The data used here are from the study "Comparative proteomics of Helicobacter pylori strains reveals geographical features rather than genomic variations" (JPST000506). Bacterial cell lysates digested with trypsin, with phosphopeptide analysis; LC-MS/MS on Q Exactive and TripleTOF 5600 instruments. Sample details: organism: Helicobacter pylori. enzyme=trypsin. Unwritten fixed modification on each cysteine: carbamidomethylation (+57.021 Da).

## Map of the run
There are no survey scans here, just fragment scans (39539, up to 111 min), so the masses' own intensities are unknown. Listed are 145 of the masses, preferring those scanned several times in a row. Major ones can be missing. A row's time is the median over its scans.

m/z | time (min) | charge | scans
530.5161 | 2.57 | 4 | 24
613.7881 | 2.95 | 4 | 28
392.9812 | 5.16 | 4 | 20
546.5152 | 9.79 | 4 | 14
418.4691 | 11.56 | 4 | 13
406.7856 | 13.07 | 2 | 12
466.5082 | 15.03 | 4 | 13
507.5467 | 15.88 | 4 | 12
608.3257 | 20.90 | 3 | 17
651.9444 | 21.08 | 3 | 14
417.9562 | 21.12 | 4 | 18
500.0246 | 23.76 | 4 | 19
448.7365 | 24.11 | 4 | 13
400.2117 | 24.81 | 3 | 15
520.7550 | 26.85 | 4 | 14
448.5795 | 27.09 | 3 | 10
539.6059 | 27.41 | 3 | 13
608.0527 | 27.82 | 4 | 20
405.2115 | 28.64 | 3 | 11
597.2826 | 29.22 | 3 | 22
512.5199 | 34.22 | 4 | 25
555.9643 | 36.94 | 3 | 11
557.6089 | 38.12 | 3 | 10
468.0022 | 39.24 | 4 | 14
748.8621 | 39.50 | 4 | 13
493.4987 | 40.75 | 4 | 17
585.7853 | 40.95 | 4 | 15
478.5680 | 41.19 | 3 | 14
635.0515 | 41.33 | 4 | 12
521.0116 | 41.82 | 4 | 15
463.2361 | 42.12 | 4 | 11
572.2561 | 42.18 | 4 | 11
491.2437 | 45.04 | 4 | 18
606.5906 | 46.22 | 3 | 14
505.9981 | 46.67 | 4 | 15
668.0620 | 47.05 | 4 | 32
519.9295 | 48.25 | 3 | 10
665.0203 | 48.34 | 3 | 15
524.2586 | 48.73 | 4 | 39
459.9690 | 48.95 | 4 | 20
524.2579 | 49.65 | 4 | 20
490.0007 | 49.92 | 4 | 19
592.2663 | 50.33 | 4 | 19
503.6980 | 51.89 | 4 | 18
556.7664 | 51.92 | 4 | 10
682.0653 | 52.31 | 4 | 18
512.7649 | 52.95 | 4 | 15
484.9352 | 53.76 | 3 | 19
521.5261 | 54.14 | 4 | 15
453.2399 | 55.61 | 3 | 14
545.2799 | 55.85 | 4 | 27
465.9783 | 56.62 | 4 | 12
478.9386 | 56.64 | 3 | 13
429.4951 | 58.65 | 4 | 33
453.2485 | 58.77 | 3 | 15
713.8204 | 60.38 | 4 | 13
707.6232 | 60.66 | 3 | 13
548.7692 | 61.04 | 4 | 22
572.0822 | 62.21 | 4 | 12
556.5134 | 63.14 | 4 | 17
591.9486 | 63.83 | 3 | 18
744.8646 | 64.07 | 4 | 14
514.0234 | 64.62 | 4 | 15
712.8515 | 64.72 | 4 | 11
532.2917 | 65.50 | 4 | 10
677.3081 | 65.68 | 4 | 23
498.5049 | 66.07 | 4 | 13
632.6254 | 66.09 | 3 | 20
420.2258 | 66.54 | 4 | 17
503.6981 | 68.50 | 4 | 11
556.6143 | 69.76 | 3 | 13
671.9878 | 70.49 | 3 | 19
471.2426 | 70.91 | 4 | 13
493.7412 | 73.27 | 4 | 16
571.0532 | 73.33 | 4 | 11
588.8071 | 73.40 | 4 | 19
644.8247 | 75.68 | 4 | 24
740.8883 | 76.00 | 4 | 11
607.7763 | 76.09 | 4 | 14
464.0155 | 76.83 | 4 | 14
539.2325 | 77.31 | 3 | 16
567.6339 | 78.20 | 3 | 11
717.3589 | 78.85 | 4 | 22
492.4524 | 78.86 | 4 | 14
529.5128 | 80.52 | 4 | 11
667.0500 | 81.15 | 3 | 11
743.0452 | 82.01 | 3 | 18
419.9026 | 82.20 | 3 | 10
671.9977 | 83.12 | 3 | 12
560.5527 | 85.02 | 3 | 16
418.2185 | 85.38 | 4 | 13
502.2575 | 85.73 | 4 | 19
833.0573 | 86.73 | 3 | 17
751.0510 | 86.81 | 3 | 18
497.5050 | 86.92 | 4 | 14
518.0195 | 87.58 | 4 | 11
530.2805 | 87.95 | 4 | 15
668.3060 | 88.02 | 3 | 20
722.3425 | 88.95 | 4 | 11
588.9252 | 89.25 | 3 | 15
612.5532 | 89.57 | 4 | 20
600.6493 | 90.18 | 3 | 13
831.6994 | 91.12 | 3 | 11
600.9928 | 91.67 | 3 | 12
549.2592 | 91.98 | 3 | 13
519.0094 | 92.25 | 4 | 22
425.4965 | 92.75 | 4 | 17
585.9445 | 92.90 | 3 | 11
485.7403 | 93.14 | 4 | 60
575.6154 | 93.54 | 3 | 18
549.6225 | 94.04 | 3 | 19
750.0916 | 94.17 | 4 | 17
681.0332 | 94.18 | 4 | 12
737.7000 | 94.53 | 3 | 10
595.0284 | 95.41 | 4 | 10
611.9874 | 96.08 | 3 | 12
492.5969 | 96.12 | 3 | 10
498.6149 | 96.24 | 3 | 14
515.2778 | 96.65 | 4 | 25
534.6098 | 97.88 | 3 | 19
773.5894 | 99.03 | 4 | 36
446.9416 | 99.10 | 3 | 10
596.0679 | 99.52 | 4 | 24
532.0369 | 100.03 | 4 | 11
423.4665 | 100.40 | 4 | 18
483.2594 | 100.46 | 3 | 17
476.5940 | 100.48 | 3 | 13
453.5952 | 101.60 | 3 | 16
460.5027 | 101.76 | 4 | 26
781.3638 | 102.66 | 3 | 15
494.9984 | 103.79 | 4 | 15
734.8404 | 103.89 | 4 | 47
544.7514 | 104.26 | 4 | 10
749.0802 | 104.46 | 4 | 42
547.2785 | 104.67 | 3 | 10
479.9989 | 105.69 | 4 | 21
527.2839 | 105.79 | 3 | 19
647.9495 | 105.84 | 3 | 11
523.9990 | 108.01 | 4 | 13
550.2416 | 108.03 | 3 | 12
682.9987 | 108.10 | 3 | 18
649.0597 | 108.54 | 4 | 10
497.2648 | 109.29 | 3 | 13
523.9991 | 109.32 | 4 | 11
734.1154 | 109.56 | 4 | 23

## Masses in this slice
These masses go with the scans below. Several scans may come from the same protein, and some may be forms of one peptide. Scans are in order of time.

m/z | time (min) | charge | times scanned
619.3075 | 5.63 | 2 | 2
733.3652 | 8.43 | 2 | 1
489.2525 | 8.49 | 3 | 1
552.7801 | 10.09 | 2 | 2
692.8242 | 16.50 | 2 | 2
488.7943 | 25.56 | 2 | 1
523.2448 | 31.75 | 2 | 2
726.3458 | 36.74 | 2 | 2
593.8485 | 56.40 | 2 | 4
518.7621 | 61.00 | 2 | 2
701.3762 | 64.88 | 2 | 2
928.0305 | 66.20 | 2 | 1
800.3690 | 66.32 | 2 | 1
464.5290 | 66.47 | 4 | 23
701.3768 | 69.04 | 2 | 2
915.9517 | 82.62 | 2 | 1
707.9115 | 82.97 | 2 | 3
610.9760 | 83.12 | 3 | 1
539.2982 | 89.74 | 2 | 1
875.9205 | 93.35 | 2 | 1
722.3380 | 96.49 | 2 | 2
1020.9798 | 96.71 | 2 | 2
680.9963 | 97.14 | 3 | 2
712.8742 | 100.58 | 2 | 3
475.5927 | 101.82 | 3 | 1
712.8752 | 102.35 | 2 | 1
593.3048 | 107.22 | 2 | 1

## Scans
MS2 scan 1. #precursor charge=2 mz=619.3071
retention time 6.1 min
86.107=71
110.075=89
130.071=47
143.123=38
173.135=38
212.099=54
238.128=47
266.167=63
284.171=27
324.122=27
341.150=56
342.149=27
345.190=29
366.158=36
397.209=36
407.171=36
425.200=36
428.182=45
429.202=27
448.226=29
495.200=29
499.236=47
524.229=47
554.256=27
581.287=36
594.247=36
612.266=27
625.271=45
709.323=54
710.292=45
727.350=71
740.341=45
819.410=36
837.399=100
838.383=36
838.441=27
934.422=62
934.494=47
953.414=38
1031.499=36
Candidates, best first: no peptide assigned

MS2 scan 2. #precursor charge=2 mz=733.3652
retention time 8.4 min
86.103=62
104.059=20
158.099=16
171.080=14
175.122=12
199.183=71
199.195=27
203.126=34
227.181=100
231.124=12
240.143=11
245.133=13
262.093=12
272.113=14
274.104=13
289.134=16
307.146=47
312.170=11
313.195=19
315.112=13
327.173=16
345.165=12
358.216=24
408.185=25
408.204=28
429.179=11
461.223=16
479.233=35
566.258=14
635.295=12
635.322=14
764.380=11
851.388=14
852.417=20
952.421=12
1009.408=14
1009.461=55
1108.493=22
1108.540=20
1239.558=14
Candidates, best first:
1. LLMVGTSEGVATCK | 99%
Source protein: Potassium channel protein (EGV97_02945, A0A1V3A3V3)
Fragment assignments: 199.183: a2, 227.181: b2, 245.133: int LM, 274.104: int SEG, 289.134: y2-H2O, 307.146: y2, 358.216: b3, 408.185: y3, 461.223: y4-H2O, 479.233: y4, 635.322: y6, 764.380: y7, 851.388: y8, 952.421: y9, 1009.461: y10, 1108.540: y11, 1239.558: y12

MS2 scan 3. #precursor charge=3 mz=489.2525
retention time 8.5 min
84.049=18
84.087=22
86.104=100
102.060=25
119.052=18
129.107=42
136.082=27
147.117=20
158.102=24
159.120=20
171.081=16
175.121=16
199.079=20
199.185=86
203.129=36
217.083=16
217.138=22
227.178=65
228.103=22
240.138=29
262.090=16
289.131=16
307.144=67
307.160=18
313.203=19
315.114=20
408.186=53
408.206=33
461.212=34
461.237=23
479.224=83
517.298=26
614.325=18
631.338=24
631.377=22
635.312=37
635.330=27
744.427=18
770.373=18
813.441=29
Same neutral mass as scan 2, at another charge and at about the same time. The peaks in common include that scan's b2, y2, y3, y4 and y6.
Candidates, best first:
1. LLMVGTSEGVATCK | 90%
Source protein: Potassium channel protein (EGV97_02945, A0A1V3A3V3)
Fragment assignments: 147.117: y1, 199.185: a2, 227.178: b2, 289.131: y2-H2O, 307.144: y2, 408.186: y3, 461.212: y4-H2O, 479.224: y4, 635.312: y6, 813.441: b8-H2O

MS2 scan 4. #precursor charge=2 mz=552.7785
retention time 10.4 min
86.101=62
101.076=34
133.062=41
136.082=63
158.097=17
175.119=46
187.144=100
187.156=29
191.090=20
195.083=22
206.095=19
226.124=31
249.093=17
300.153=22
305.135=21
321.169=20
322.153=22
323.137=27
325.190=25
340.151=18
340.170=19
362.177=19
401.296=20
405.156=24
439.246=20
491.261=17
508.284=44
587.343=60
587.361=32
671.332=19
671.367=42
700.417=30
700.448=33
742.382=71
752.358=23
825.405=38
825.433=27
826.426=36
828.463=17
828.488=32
Candidates, best first: unassigned

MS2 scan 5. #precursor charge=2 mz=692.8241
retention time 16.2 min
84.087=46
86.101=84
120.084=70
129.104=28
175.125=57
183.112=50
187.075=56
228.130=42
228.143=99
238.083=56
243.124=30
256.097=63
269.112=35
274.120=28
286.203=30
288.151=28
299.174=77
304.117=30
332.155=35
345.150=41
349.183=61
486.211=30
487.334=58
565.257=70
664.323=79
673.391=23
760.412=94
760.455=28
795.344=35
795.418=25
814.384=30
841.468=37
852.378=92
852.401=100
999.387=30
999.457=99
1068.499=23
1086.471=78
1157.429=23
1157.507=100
Candidates, best first:
1. LNASFGMVSESSR | 99%
Source protein: Outer membrane protein (RGC63_03130, A0AAW9K8Y3)
Fragment assignments: 175.125: y1, 228.130: b2, 299.174: b3, 304.117: int SES, 332.155: y3-NH3, 349.183: y3, 565.257: y5, 664.323: y6, 795.344: y7, 852.378: y8, 999.457: y9, 1068.499: y10-H2O, 1086.471: y10, 1157.507: y11

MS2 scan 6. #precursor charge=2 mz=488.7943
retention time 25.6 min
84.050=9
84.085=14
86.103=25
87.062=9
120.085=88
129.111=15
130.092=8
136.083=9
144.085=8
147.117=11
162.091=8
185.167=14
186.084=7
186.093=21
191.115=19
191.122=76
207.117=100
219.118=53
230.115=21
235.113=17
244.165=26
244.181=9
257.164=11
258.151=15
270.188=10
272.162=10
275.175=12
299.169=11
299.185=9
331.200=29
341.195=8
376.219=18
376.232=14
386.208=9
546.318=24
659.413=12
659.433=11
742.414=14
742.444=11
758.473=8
Candidates, best first:
1. AFVIGITQK | 99%
Source protein: Potassium channel protein (EGV97_02945, A0A1V3A3V3)
Fragment assignments: 120.085: F immonium, 130.092: y1-NH3, 147.117: y1, 191.115: a2, 219.118: b2, 257.164: y2-H2O, 258.151: y2-NH3, 270.188: int VIG, 272.162: int GIT, 275.175: y2, 376.219: y3, 546.318: y5, 659.413: y6, 758.473: y7

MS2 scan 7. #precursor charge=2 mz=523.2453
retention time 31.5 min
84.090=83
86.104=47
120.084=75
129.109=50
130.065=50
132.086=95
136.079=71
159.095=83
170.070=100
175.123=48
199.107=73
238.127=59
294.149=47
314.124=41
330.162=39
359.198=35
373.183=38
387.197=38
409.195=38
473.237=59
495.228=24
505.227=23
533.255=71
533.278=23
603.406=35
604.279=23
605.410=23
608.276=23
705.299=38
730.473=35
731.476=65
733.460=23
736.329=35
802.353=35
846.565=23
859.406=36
Candidates, best first:
1. WGPTMYYK | 95%
Source protein: Outer membrane protein (RGC63_03130, A0AAW9K8Y3)
Fragment assignments: 159.095: a1, 473.237: y3, 604.279: y4, 736.329: b6, 802.353: y6, 859.406: y7

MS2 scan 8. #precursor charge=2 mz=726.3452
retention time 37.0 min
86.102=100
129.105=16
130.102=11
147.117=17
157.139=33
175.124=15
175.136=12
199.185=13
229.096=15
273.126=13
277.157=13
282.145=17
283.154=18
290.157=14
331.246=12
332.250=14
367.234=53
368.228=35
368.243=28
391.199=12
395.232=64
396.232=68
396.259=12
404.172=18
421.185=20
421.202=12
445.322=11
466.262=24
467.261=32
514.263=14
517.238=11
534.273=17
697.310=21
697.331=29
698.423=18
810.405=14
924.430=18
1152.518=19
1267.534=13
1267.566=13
Candidates, best first:
1. AIDNNNIYLMDR | 99%
Source protein: Outer membrane protein (RGC63_03130, A0AAW9K8Y3)
Fragment assignments: 157.139: a2, 175.124: y1, 273.126: y2-NH3, 282.145: b3-H2O, 290.157: y2, 391.199: int NIY, 404.172: y3-NH3, 421.185: y3, 517.238: y4-NH3, 534.273: y4, 697.331: y5, 810.405: y6, 924.430: y7, 1152.518: y9, 1267.566: y10

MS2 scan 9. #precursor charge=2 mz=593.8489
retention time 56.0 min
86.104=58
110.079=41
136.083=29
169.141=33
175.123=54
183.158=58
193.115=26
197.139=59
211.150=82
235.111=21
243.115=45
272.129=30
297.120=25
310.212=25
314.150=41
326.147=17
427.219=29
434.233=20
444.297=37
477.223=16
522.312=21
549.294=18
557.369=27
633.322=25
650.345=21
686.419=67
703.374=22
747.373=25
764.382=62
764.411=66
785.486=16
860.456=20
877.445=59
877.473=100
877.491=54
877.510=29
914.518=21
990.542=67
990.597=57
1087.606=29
Candidates, best first:
1. VPLINQAYLR | 99%
Source protein: a variant or close relative of Hop family outer membrane protein HopL (hopL, A0AAE7TR77)
Fragment assignments: 175.123: y1, 310.212: b3, 314.150: int NQA, 434.233: y3-NH3, 522.312: y4, 633.322: y5-NH3, 650.345: y5, 747.373: y6-NH3, 764.411: y6, 860.456: y7-NH3, 877.491: y7, 990.597: y8, 1087.606: y9

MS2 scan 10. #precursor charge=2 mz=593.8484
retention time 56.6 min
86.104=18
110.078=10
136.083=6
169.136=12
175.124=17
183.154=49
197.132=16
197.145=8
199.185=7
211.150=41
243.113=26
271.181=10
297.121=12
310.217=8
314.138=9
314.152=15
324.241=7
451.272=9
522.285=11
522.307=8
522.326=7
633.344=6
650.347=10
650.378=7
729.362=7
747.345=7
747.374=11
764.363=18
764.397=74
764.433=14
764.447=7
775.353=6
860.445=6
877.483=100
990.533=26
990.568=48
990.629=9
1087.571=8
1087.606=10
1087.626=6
Same precursor as scan 9. Recurring here: that scan's b3, y1, y4, y5, y6, y7 and y9.
Candidates, best first:
1. VPLINQAYLR | 99%
Source protein: a variant or close relative of Hop family outer membrane protein HopL (hopL, A0AAE7TR77)
Fragment assignments: 169.136: a2, 175.124: y1, 197.132: b2, 243.113: int NQ, 271.181: y2-NH3, 310.217: b3, 314.152: int NQA, 451.272: y3, 522.307: y4, 633.344: y5-NH3, 650.347: y5, 747.374: y6-NH3, 764.397: y6, 860.445: y7-NH3, 877.483: y7, 990.568: y8, 1087.626: y9

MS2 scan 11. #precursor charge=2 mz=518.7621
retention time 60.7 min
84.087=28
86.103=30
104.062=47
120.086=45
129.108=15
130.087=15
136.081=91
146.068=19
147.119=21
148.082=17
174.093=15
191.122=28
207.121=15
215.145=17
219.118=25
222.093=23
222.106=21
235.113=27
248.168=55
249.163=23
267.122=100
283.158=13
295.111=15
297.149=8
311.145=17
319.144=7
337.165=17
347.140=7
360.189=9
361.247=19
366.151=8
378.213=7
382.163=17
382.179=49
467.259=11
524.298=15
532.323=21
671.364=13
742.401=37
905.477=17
Candidates, best first:
1. MYAFYITK | 99%
Source protein: GDP-mannose 4,6-dehydratase (gmd, A0A238GTB9)
Fragment assignments: 130.087: y1-NH3, 248.168: y2, 267.122: a2, 295.111: b2, 361.247: y3, 366.151: b3, 382.179: int YAF, 524.298: y4, 671.364: y5, 742.401: y6, 905.477: y7

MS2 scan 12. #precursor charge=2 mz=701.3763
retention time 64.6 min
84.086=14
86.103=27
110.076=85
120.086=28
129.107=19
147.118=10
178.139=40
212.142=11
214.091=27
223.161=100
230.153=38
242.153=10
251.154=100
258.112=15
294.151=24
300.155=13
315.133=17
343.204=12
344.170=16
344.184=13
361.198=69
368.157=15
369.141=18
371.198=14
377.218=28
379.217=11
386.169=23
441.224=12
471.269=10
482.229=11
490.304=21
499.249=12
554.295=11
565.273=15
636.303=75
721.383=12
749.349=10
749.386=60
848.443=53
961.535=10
Candidates, best first:
1. HLQADAIVLFM[Oxidation]K | 99%
Source protein: DNA protection during starvation protein (dps, P43313)
Fragment assignments: 147.118: y1, 223.161: a2, 230.153: y2-CH4SO, 242.153: int LQ, 251.154: b2, 258.112: int ADA, 294.151: y2, 300.155: int DAI, 315.133: int QAD, 361.198: b3-H2O, 371.198: int ADAI, 377.218: y3-CH4SO, 379.217: b3, 386.169: int QADA, 441.224: y3, 490.304: y4-CH4SO, 554.295: y4, 565.273: b5, 636.303: b6, 749.386: b7, 848.443: b8, 961.535: b9

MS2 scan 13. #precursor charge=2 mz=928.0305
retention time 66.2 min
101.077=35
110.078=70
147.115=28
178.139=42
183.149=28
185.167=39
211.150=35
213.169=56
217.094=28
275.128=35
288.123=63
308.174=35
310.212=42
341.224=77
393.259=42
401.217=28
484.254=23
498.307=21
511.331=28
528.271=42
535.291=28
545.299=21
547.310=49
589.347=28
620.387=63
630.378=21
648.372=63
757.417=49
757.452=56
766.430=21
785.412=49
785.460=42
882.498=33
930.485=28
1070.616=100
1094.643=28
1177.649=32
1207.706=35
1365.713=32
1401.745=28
Candidates, best first:
1. IVQLGHHPLVTLSEAIK | 50%
2. IVQLGHHPLVTLSEALK | 50%
Source protein: DNA protection during starvation protein (dps, P43313)
Fragment assignments (best match): 147.115: y1, 185.167: a2, 275.128: int HH, 288.123: int SEA, 308.174: int LGH, 310.212: int PLV, 341.224: b3, 498.307: b9²⁺, 511.331: b5, 547.310: y5, 589.347: b11-H2O²⁺, 620.387: a6, 630.378: b6-H2O, 648.372: b6, 757.452: a7, 785.460: b7, 882.498: b8, 1070.616: y10, 1094.643: b10, 1177.649: b11-H2O, 1207.706: y11, 1401.745: y13

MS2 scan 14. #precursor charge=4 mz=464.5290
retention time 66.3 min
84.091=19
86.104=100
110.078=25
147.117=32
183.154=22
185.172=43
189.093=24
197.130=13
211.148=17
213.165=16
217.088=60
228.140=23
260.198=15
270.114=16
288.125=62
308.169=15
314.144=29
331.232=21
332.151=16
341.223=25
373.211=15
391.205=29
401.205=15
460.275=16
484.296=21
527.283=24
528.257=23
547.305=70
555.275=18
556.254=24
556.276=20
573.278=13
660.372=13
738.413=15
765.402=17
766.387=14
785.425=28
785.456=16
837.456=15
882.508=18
Candidates, best first:
1. IVQLGHHPLVTLSEAIK | 50%
2. IVQLGHHPLVTLSEALK | 50%
Source protein: DNA protection during starvation protein (dps, P43313)
Fragment assignments (best match): 147.117: y1, 185.172: a2, 213.165: b2, 260.198: y2, 270.114: int SEA-H2O, 288.125: int SEA, 308.169: int LGH, 331.232: y3, 332.151: int GHH, 341.223: b3, 401.205: int LSEA, 460.275: y4, 547.305: y5, 660.372: y6, 785.456: b7, 882.508: b8

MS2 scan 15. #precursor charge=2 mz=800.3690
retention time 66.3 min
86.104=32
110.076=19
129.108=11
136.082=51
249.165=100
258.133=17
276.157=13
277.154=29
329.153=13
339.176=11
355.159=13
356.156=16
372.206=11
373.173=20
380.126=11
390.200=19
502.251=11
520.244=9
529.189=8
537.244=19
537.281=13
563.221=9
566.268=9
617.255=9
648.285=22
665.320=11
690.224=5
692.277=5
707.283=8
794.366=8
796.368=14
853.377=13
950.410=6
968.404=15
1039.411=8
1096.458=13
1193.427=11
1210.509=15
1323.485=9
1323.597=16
Candidates, best first:
1. YLLNGADGMQFNEK | 99%
Source protein: Outer membrane protein (RGC63_03130, A0AAW9K8Y3)
Fragment assignments: 249.165: a2, 276.157: y2, 277.154: b2, 373.173: y3-NH3, 390.200: y3, 520.244: y9²⁺, 537.281: y4, 648.285: y5-NH3, 665.320: y5, 796.368: y6, 853.377: y7, 950.410: y8-H2O, 968.404: y8, 1039.411: y9, 1096.458: y10, 1210.509: b11, 1323.597: y12

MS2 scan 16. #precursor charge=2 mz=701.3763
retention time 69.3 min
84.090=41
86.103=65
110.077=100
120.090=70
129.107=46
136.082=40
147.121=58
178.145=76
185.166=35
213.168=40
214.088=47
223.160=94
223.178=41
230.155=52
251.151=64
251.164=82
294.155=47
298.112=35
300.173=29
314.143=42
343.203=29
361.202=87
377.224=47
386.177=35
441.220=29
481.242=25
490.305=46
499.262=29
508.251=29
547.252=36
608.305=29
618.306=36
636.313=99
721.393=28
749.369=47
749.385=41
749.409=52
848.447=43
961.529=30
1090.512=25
The same precursor as scan 12, but 5 min later. Shared peaks include that scan's b2, b6, b7, b8, b9, y2 and y3.
Candidates, best first:
1. HLQADAIVLFM[Oxidation]K | 99%
Source protein: DNA protection during starvation protein (dps, P43313)
Fragment assignments: 223.160: a2, 251.151: b2, 294.155: y2, 361.202: b3-H2O, 377.224: y3-CH4SO, 441.220: y3, 490.305: y4-CH4SO, 547.252: b5-H2O, 618.306: b6-H2O, 636.313: b6, 721.393: a7, 749.385: b7, 749.409: y6-NH3, 848.447: b8, 961.529: b9

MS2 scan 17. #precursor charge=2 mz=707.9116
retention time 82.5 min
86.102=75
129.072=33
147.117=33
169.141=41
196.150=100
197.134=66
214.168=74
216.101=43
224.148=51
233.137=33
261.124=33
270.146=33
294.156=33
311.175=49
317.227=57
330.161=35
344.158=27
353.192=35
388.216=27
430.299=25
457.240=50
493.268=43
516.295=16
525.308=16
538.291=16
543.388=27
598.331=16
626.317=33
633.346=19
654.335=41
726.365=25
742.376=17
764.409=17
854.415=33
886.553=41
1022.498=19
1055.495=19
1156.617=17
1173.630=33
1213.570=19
Candidates, best first:
1. QISSISQQIIGLK | 90%
Source protein: Hop family outer membrane protein HopL (hopL, A0AAE7TR77)
Fragment assignments: 147.117: y1, 214.168: a2, 224.148: b2-H2O, 311.175: b3-H2O, 317.227: y3, 344.158: int SQQ, 430.299: y4, 543.388: y5, 598.331: b6-H2O, 726.365: b7-H2O, 854.415: b8-H2O, 886.553: y8, 1156.617: y11-NH3

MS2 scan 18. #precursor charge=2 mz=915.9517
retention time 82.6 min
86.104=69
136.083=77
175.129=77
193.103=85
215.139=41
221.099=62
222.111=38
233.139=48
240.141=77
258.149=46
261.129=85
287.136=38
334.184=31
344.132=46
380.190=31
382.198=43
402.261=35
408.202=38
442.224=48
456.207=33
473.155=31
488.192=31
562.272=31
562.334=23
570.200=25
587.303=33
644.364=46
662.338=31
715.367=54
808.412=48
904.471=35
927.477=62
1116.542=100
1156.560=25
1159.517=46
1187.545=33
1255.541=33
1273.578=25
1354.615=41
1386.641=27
Candidates, best first:
1. VSAMAVRPDMENILER | 90%
Source protein: Potassium channel protein (EGV97_02945, A0A1V3A3V3)
Fragment assignments: 240.141: b3-H2O, 258.149: b3, 287.136: y2-NH3, 344.132: int PDM, 442.224: b5-H2O, 644.364: y5, 715.367: b7, 904.471: y7, 927.477: b9, 1116.542: y9, 1187.545: b11

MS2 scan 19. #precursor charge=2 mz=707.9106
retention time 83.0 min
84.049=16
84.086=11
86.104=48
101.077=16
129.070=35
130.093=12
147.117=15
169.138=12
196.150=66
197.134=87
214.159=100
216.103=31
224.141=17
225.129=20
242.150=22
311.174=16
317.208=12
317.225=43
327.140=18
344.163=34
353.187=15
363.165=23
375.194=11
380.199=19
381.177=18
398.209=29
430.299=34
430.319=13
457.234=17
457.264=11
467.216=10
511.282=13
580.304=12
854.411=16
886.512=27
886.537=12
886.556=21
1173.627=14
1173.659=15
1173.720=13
Same precursor as scan 17. The peaks in common include that scan's y1, y3, y4 and y8.
Candidates, best first:
1. QISSISQQIIGLK | 90%
Source protein: Hop family outer membrane protein HopL (hopL, A0AAE7TR77)
Fragment assignments: 147.117: y1, 214.159: a2, 224.141: b2-H2O, 225.129: b2-NH3, 242.150: b2, 311.174: b3-H2O, 317.225: y3, 344.163: int SQQ, 375.194: int SSIS, 398.209: b4-H2O, 430.299: y4, 457.234: int ISQQ, 511.282: b5-H2O, 854.411: b8-H2O, 886.537: y8, 1173.659: y11

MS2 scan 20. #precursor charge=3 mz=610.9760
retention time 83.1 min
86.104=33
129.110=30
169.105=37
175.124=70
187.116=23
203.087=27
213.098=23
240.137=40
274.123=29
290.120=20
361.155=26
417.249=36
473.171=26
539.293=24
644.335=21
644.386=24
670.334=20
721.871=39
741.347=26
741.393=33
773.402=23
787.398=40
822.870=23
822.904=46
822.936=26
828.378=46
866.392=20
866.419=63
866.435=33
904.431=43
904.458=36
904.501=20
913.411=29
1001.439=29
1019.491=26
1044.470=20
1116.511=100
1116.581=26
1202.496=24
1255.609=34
Candidates, best first:
1. VSAMAVRPDMENILER | 99%
Source protein: Potassium channel protein (EGV97_02945, A0A1V3A3V3)
Fragment assignments: 175.124: y1, 203.087: int AM, 240.137: b3-H2O, 274.123: int AMA, 290.120: int SAM, 361.155: int SAMA, 417.249: y3, 473.171: int PDME, 644.386: y5, 721.871: y12²⁺, 773.402: y6, 787.398: y13²⁺, 822.904: y14²⁺, 866.435: y15²⁺, 904.458: y7, 1001.439: y8-H2O, 1019.491: y8, 1116.511: y9, 1255.609: y10-NH3

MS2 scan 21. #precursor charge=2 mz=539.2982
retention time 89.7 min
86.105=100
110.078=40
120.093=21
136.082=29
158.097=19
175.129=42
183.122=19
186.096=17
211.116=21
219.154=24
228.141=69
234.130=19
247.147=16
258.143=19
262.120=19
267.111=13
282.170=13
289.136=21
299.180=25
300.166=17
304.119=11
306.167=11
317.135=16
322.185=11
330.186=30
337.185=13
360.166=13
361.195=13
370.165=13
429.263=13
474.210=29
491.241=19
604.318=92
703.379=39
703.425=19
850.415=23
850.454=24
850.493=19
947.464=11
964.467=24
Candidates, best first:
1. INFVLNAMR | 99%
Source protein: Outer membrane protein (RGC63_03130, A0AAW9K8Y3)
Fragment assignments: 158.097: y1-NH3, 228.141: b2, 289.136: y2-NH3, 306.167: y2, 360.166: y3-NH3, 474.210: y4-NH3, 491.241: y4, 604.318: y5, 703.379: y6, 850.454: y7, 947.464: y8-NH3, 964.467: y8

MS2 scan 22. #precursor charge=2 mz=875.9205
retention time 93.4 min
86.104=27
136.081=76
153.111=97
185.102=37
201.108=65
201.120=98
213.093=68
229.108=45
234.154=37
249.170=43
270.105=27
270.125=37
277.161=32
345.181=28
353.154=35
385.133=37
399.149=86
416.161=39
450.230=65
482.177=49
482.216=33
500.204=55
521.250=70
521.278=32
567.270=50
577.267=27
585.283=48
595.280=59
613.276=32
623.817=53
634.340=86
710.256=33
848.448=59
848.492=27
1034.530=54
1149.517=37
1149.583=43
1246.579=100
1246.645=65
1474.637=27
Candidates, best first:
1. YIPMPDGETIIASESK | 99%
Source protein: Potassium channel protein (EGV97_02945, A0A1V3A3V3)
Fragment assignments: 136.081: Y immonium, 234.154: y2, 249.170: a2, 277.161: b2, 345.181: y3-H2O, 450.230: y4, 500.204: int PDGET, 521.250: y5, 623.817: y12²⁺, 634.340: y6, 848.492: y8, 1034.530: y10, 1149.583: y11, 1246.645: y12

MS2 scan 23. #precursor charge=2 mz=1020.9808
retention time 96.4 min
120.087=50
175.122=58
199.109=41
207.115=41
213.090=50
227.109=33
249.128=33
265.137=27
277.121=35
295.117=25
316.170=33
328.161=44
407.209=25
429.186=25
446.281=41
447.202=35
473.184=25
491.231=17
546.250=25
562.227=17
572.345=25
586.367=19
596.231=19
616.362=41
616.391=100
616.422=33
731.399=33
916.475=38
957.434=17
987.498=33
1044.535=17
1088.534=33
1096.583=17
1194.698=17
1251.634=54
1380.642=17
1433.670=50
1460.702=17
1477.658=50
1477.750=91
Candidates, best first:
1. VSFETPEYTANADGIGTLR | 99%
Source protein: GDP-mannose 4,6-dehydratase (gmd, A0A238GTB9)
Fragment assignments: 175.122: y1, 199.109: int TP, 277.121: int FE, 316.170: b3-H2O, 446.281: y4, 546.250: b5-H2O, 616.391: y6, 731.399: y7, 916.475: y9, 987.498: y10, 1088.534: y11, 1251.634: y12, 1380.642: y13, 1460.702: y14-NH3, 1477.750: y14

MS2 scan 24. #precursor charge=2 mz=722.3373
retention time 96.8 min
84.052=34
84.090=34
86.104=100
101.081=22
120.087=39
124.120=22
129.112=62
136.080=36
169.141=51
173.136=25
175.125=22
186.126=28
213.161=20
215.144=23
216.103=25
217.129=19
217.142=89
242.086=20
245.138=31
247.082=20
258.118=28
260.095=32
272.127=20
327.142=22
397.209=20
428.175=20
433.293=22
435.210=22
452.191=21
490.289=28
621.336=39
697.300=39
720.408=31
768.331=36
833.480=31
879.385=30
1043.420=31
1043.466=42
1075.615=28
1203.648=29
Candidates, best first:
1. GVPFFQANMYNR | 90%
Source protein: Outer membrane protein (RGC63_03130, A0AAW9K8Y3)
Fragment assignments: 129.112: R immonium, 175.125: y1, 272.127: y2-NH3, 435.210: y3-NH3, 697.300: y5, 768.331: y6, 879.385: y7-NH3, 1043.466: y8

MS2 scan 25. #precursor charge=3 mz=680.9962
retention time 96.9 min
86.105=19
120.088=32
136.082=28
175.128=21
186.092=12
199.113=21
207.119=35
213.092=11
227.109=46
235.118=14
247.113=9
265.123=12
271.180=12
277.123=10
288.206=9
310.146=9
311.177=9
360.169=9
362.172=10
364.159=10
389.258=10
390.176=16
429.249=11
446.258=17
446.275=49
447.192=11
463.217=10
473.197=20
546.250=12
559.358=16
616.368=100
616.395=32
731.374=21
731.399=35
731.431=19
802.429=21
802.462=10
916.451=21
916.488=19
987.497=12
Same neutral mass as scan 23, in a different charge state. The peaks in common include scan 23's y4, y7, y9 and y10.
Candidates, best first:
1. VSFETPEYTANADGIGTLR | 99%
Source protein: GDP-mannose 4,6-dehydratase (gmd, A0A238GTB9)
Fragment assignments: 271.180: y2-NH3, 288.206: y2, 389.258: y3, 429.249: y4-NH3, 446.275: y4, 463.217: b4, 546.250: b5-H2O, 559.358: y5, 616.368: y6, 731.399: y7, 802.429: y8, 916.488: y9, 987.497: y10

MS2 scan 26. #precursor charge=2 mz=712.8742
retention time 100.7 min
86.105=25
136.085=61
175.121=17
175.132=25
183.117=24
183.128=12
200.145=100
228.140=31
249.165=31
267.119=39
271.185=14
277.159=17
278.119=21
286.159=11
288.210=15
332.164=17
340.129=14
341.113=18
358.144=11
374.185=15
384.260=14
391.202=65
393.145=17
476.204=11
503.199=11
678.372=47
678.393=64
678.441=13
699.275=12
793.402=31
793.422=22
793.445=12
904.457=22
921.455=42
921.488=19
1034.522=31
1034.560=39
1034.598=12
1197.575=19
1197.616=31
Candidates, best first:
1. NLYLQDGGYILR | 99%
Source protein: GDP-mannose 4,6-dehydratase (gmd, A0A238GTB9)
Fragment assignments: 175.121: y1, 200.145: a2, 228.140: b2, 249.165: int LY-CO, 271.185: y2-NH3, 277.159: int LY, 278.119: int GGY, 288.210: y2, 358.144: int QDGG, 374.185: b3-NH3, 384.260: y3-NH3, 391.202: b3, 393.145: int DGGY, 678.393: y6, 793.422: y7, 904.457: y8-NH3, 921.488: y8, 1034.560: y9, 1197.616: y10

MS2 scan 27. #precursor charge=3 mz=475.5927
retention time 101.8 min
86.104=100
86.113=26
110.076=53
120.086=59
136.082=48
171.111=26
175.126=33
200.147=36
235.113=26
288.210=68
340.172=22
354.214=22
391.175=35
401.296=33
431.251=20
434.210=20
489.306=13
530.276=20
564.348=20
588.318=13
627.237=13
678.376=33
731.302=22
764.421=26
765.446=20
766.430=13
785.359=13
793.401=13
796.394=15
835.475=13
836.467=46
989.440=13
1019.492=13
Candidates, best first:
1. NLYLQDGGYILR | 90%
Source protein: GDP-mannose 4,6-dehydratase (gmd, A0A238GTB9)
Fragment assignments: 200.147: a2, 288.210: y2, 401.296: y3, 564.348: y4, 678.376: y6, 793.401: y7

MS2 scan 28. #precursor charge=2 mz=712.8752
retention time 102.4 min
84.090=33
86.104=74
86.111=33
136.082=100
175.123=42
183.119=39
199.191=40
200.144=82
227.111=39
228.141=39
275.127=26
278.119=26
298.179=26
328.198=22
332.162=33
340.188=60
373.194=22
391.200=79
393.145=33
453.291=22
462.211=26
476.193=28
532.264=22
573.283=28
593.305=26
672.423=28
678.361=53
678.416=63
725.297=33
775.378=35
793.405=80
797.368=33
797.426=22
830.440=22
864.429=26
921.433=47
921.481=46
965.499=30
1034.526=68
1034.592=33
The same precursor as scan 26, but 2 min later. Recurring here: scan 26's b2, b3, y1, y7 and y8.
Candidates, best first:
1. NLYLQDGGYILR | 99%
Source protein: GDP-mannose 4,6-dehydratase (gmd, A0A238GTB9)
Fragment assignments: 175.123: y1, 200.144: a2, 228.141: b2, 278.119: int GGY, 373.194: b3-H2O, 391.200: b3, 393.145: int DGGY, 678.416: y6, 793.405: y7, 921.481: y8, 1034.592: y9

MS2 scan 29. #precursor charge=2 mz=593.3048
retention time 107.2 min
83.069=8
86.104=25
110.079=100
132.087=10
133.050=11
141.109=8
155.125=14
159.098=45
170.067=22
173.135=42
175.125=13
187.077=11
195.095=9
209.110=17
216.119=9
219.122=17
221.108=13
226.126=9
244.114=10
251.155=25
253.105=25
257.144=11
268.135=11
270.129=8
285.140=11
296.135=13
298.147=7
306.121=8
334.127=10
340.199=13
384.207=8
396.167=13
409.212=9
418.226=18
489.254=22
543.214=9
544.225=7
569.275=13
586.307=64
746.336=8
Candidates, best first:
1. SIWM[Oxidation]LQAHLA | 60%
Source protein: DNA protection during starvation protein (dps, P43313), if the peptide is right
Fragment assignments: 173.135: a2, 340.199: y3

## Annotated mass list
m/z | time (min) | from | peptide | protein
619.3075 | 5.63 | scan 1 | unknown | -
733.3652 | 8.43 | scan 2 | LLMVGTSEGVATCK | Potassium channel protein (A0A1V3A3V3)
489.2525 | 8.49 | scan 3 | LLMVGTSEGVATCK | Potassium channel protein (A0A1V3A3V3)
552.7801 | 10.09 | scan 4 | unknown | -
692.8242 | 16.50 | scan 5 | LNASFGMVSESSR | Outer membrane protein (A0AAW9K8Y3)
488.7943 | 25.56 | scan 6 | AFVIGITQK | Potassium channel protein (A0A1V3A3V3)
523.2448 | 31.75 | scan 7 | WGPTMYYK | Outer membrane protein (A0AAW9K8Y3)
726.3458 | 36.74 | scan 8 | AIDNNNIYLMDR | Outer membrane protein (A0AAW9K8Y3)
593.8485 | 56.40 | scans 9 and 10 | VPLINQAYLR | a variant or close relative of hopL
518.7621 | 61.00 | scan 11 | MYAFYITK | gmd
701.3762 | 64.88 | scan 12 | HLQADAIVLFM[Oxidation]K | dps
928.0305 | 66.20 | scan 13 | IVQLGHHPLVTLSEAIK (I or L uncertain) | dps
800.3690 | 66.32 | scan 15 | YLLNGADGMQFNEK | Outer membrane protein (A0AAW9K8Y3)
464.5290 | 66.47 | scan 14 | IVQLGHHPLVTLSEAIK (I or L uncertain) | dps
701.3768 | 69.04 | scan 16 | HLQADAIVLFM[Oxidation]K | dps
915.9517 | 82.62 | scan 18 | VSAMAVRPDMENILER | Potassium channel protein (A0A1V3A3V3)
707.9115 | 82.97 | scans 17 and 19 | QISSISQQIIGLK | hopL
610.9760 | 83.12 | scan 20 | VSAMAVRPDMENILER | Potassium channel protein (A0A1V3A3V3)
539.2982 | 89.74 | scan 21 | INFVLNAMR | Outer membrane protein (A0AAW9K8Y3)
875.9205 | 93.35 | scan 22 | YIPMPDGETIIASESK | Potassium channel protein (A0A1V3A3V3)
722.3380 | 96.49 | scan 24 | GVPFFQANMYNR | Outer membrane protein (A0AAW9K8Y3)
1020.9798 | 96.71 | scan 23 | VSFETPEYTANADGIGTLR | gmd
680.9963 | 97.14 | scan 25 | VSFETPEYTANADGIGTLR | gmd
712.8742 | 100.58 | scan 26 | NLYLQDGGYILR | gmd
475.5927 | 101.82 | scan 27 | NLYLQDGGYILR | gmd
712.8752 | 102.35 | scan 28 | NLYLQDGGYILR | gmd
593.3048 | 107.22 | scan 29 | SIWM[Oxidation]LQAHLA (uncertain) | dps, if the peptide is right

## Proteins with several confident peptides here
- Scans 2, 3, 6, 18, 20 and 22: 4 peptides of Potassium channel protein (EGV97_02945, A0A1V3A3V3). These scans cover residues 267-282, 320-328 and 332-361 of its 378 residues.
- Scans 5, 7, 8, 15, 21 and 24: 6 peptides of Outer membrane protein (RGC63_03130, A0AAW9K8Y3). These scans cover residues 97-104, 222-235, 237-248, 269-281, 347-358 and 374-382 of its 416 residues.
- Scans 9, 10, 17 and 19: 2 peptides of Hop family outer membrane protein HopL (hopL, A0AAE7TR77) or of its close relatives.
- Scans 11, 23, 25, 26, 27 and 28: 3 peptides of GDP-mannose 4,6-dehydratase (gmd, A0A238GTB9). These scans cover residues 96-114, 164-171 and 366-377 of its 381 residues.
- Scans 12, 13, 14 and 16: 2 peptides of DNA protection during starvation protein (dps, P43313). These scans cover residues 9-20 and 58-74 of its 144 residues. Scan 29 may belong here too.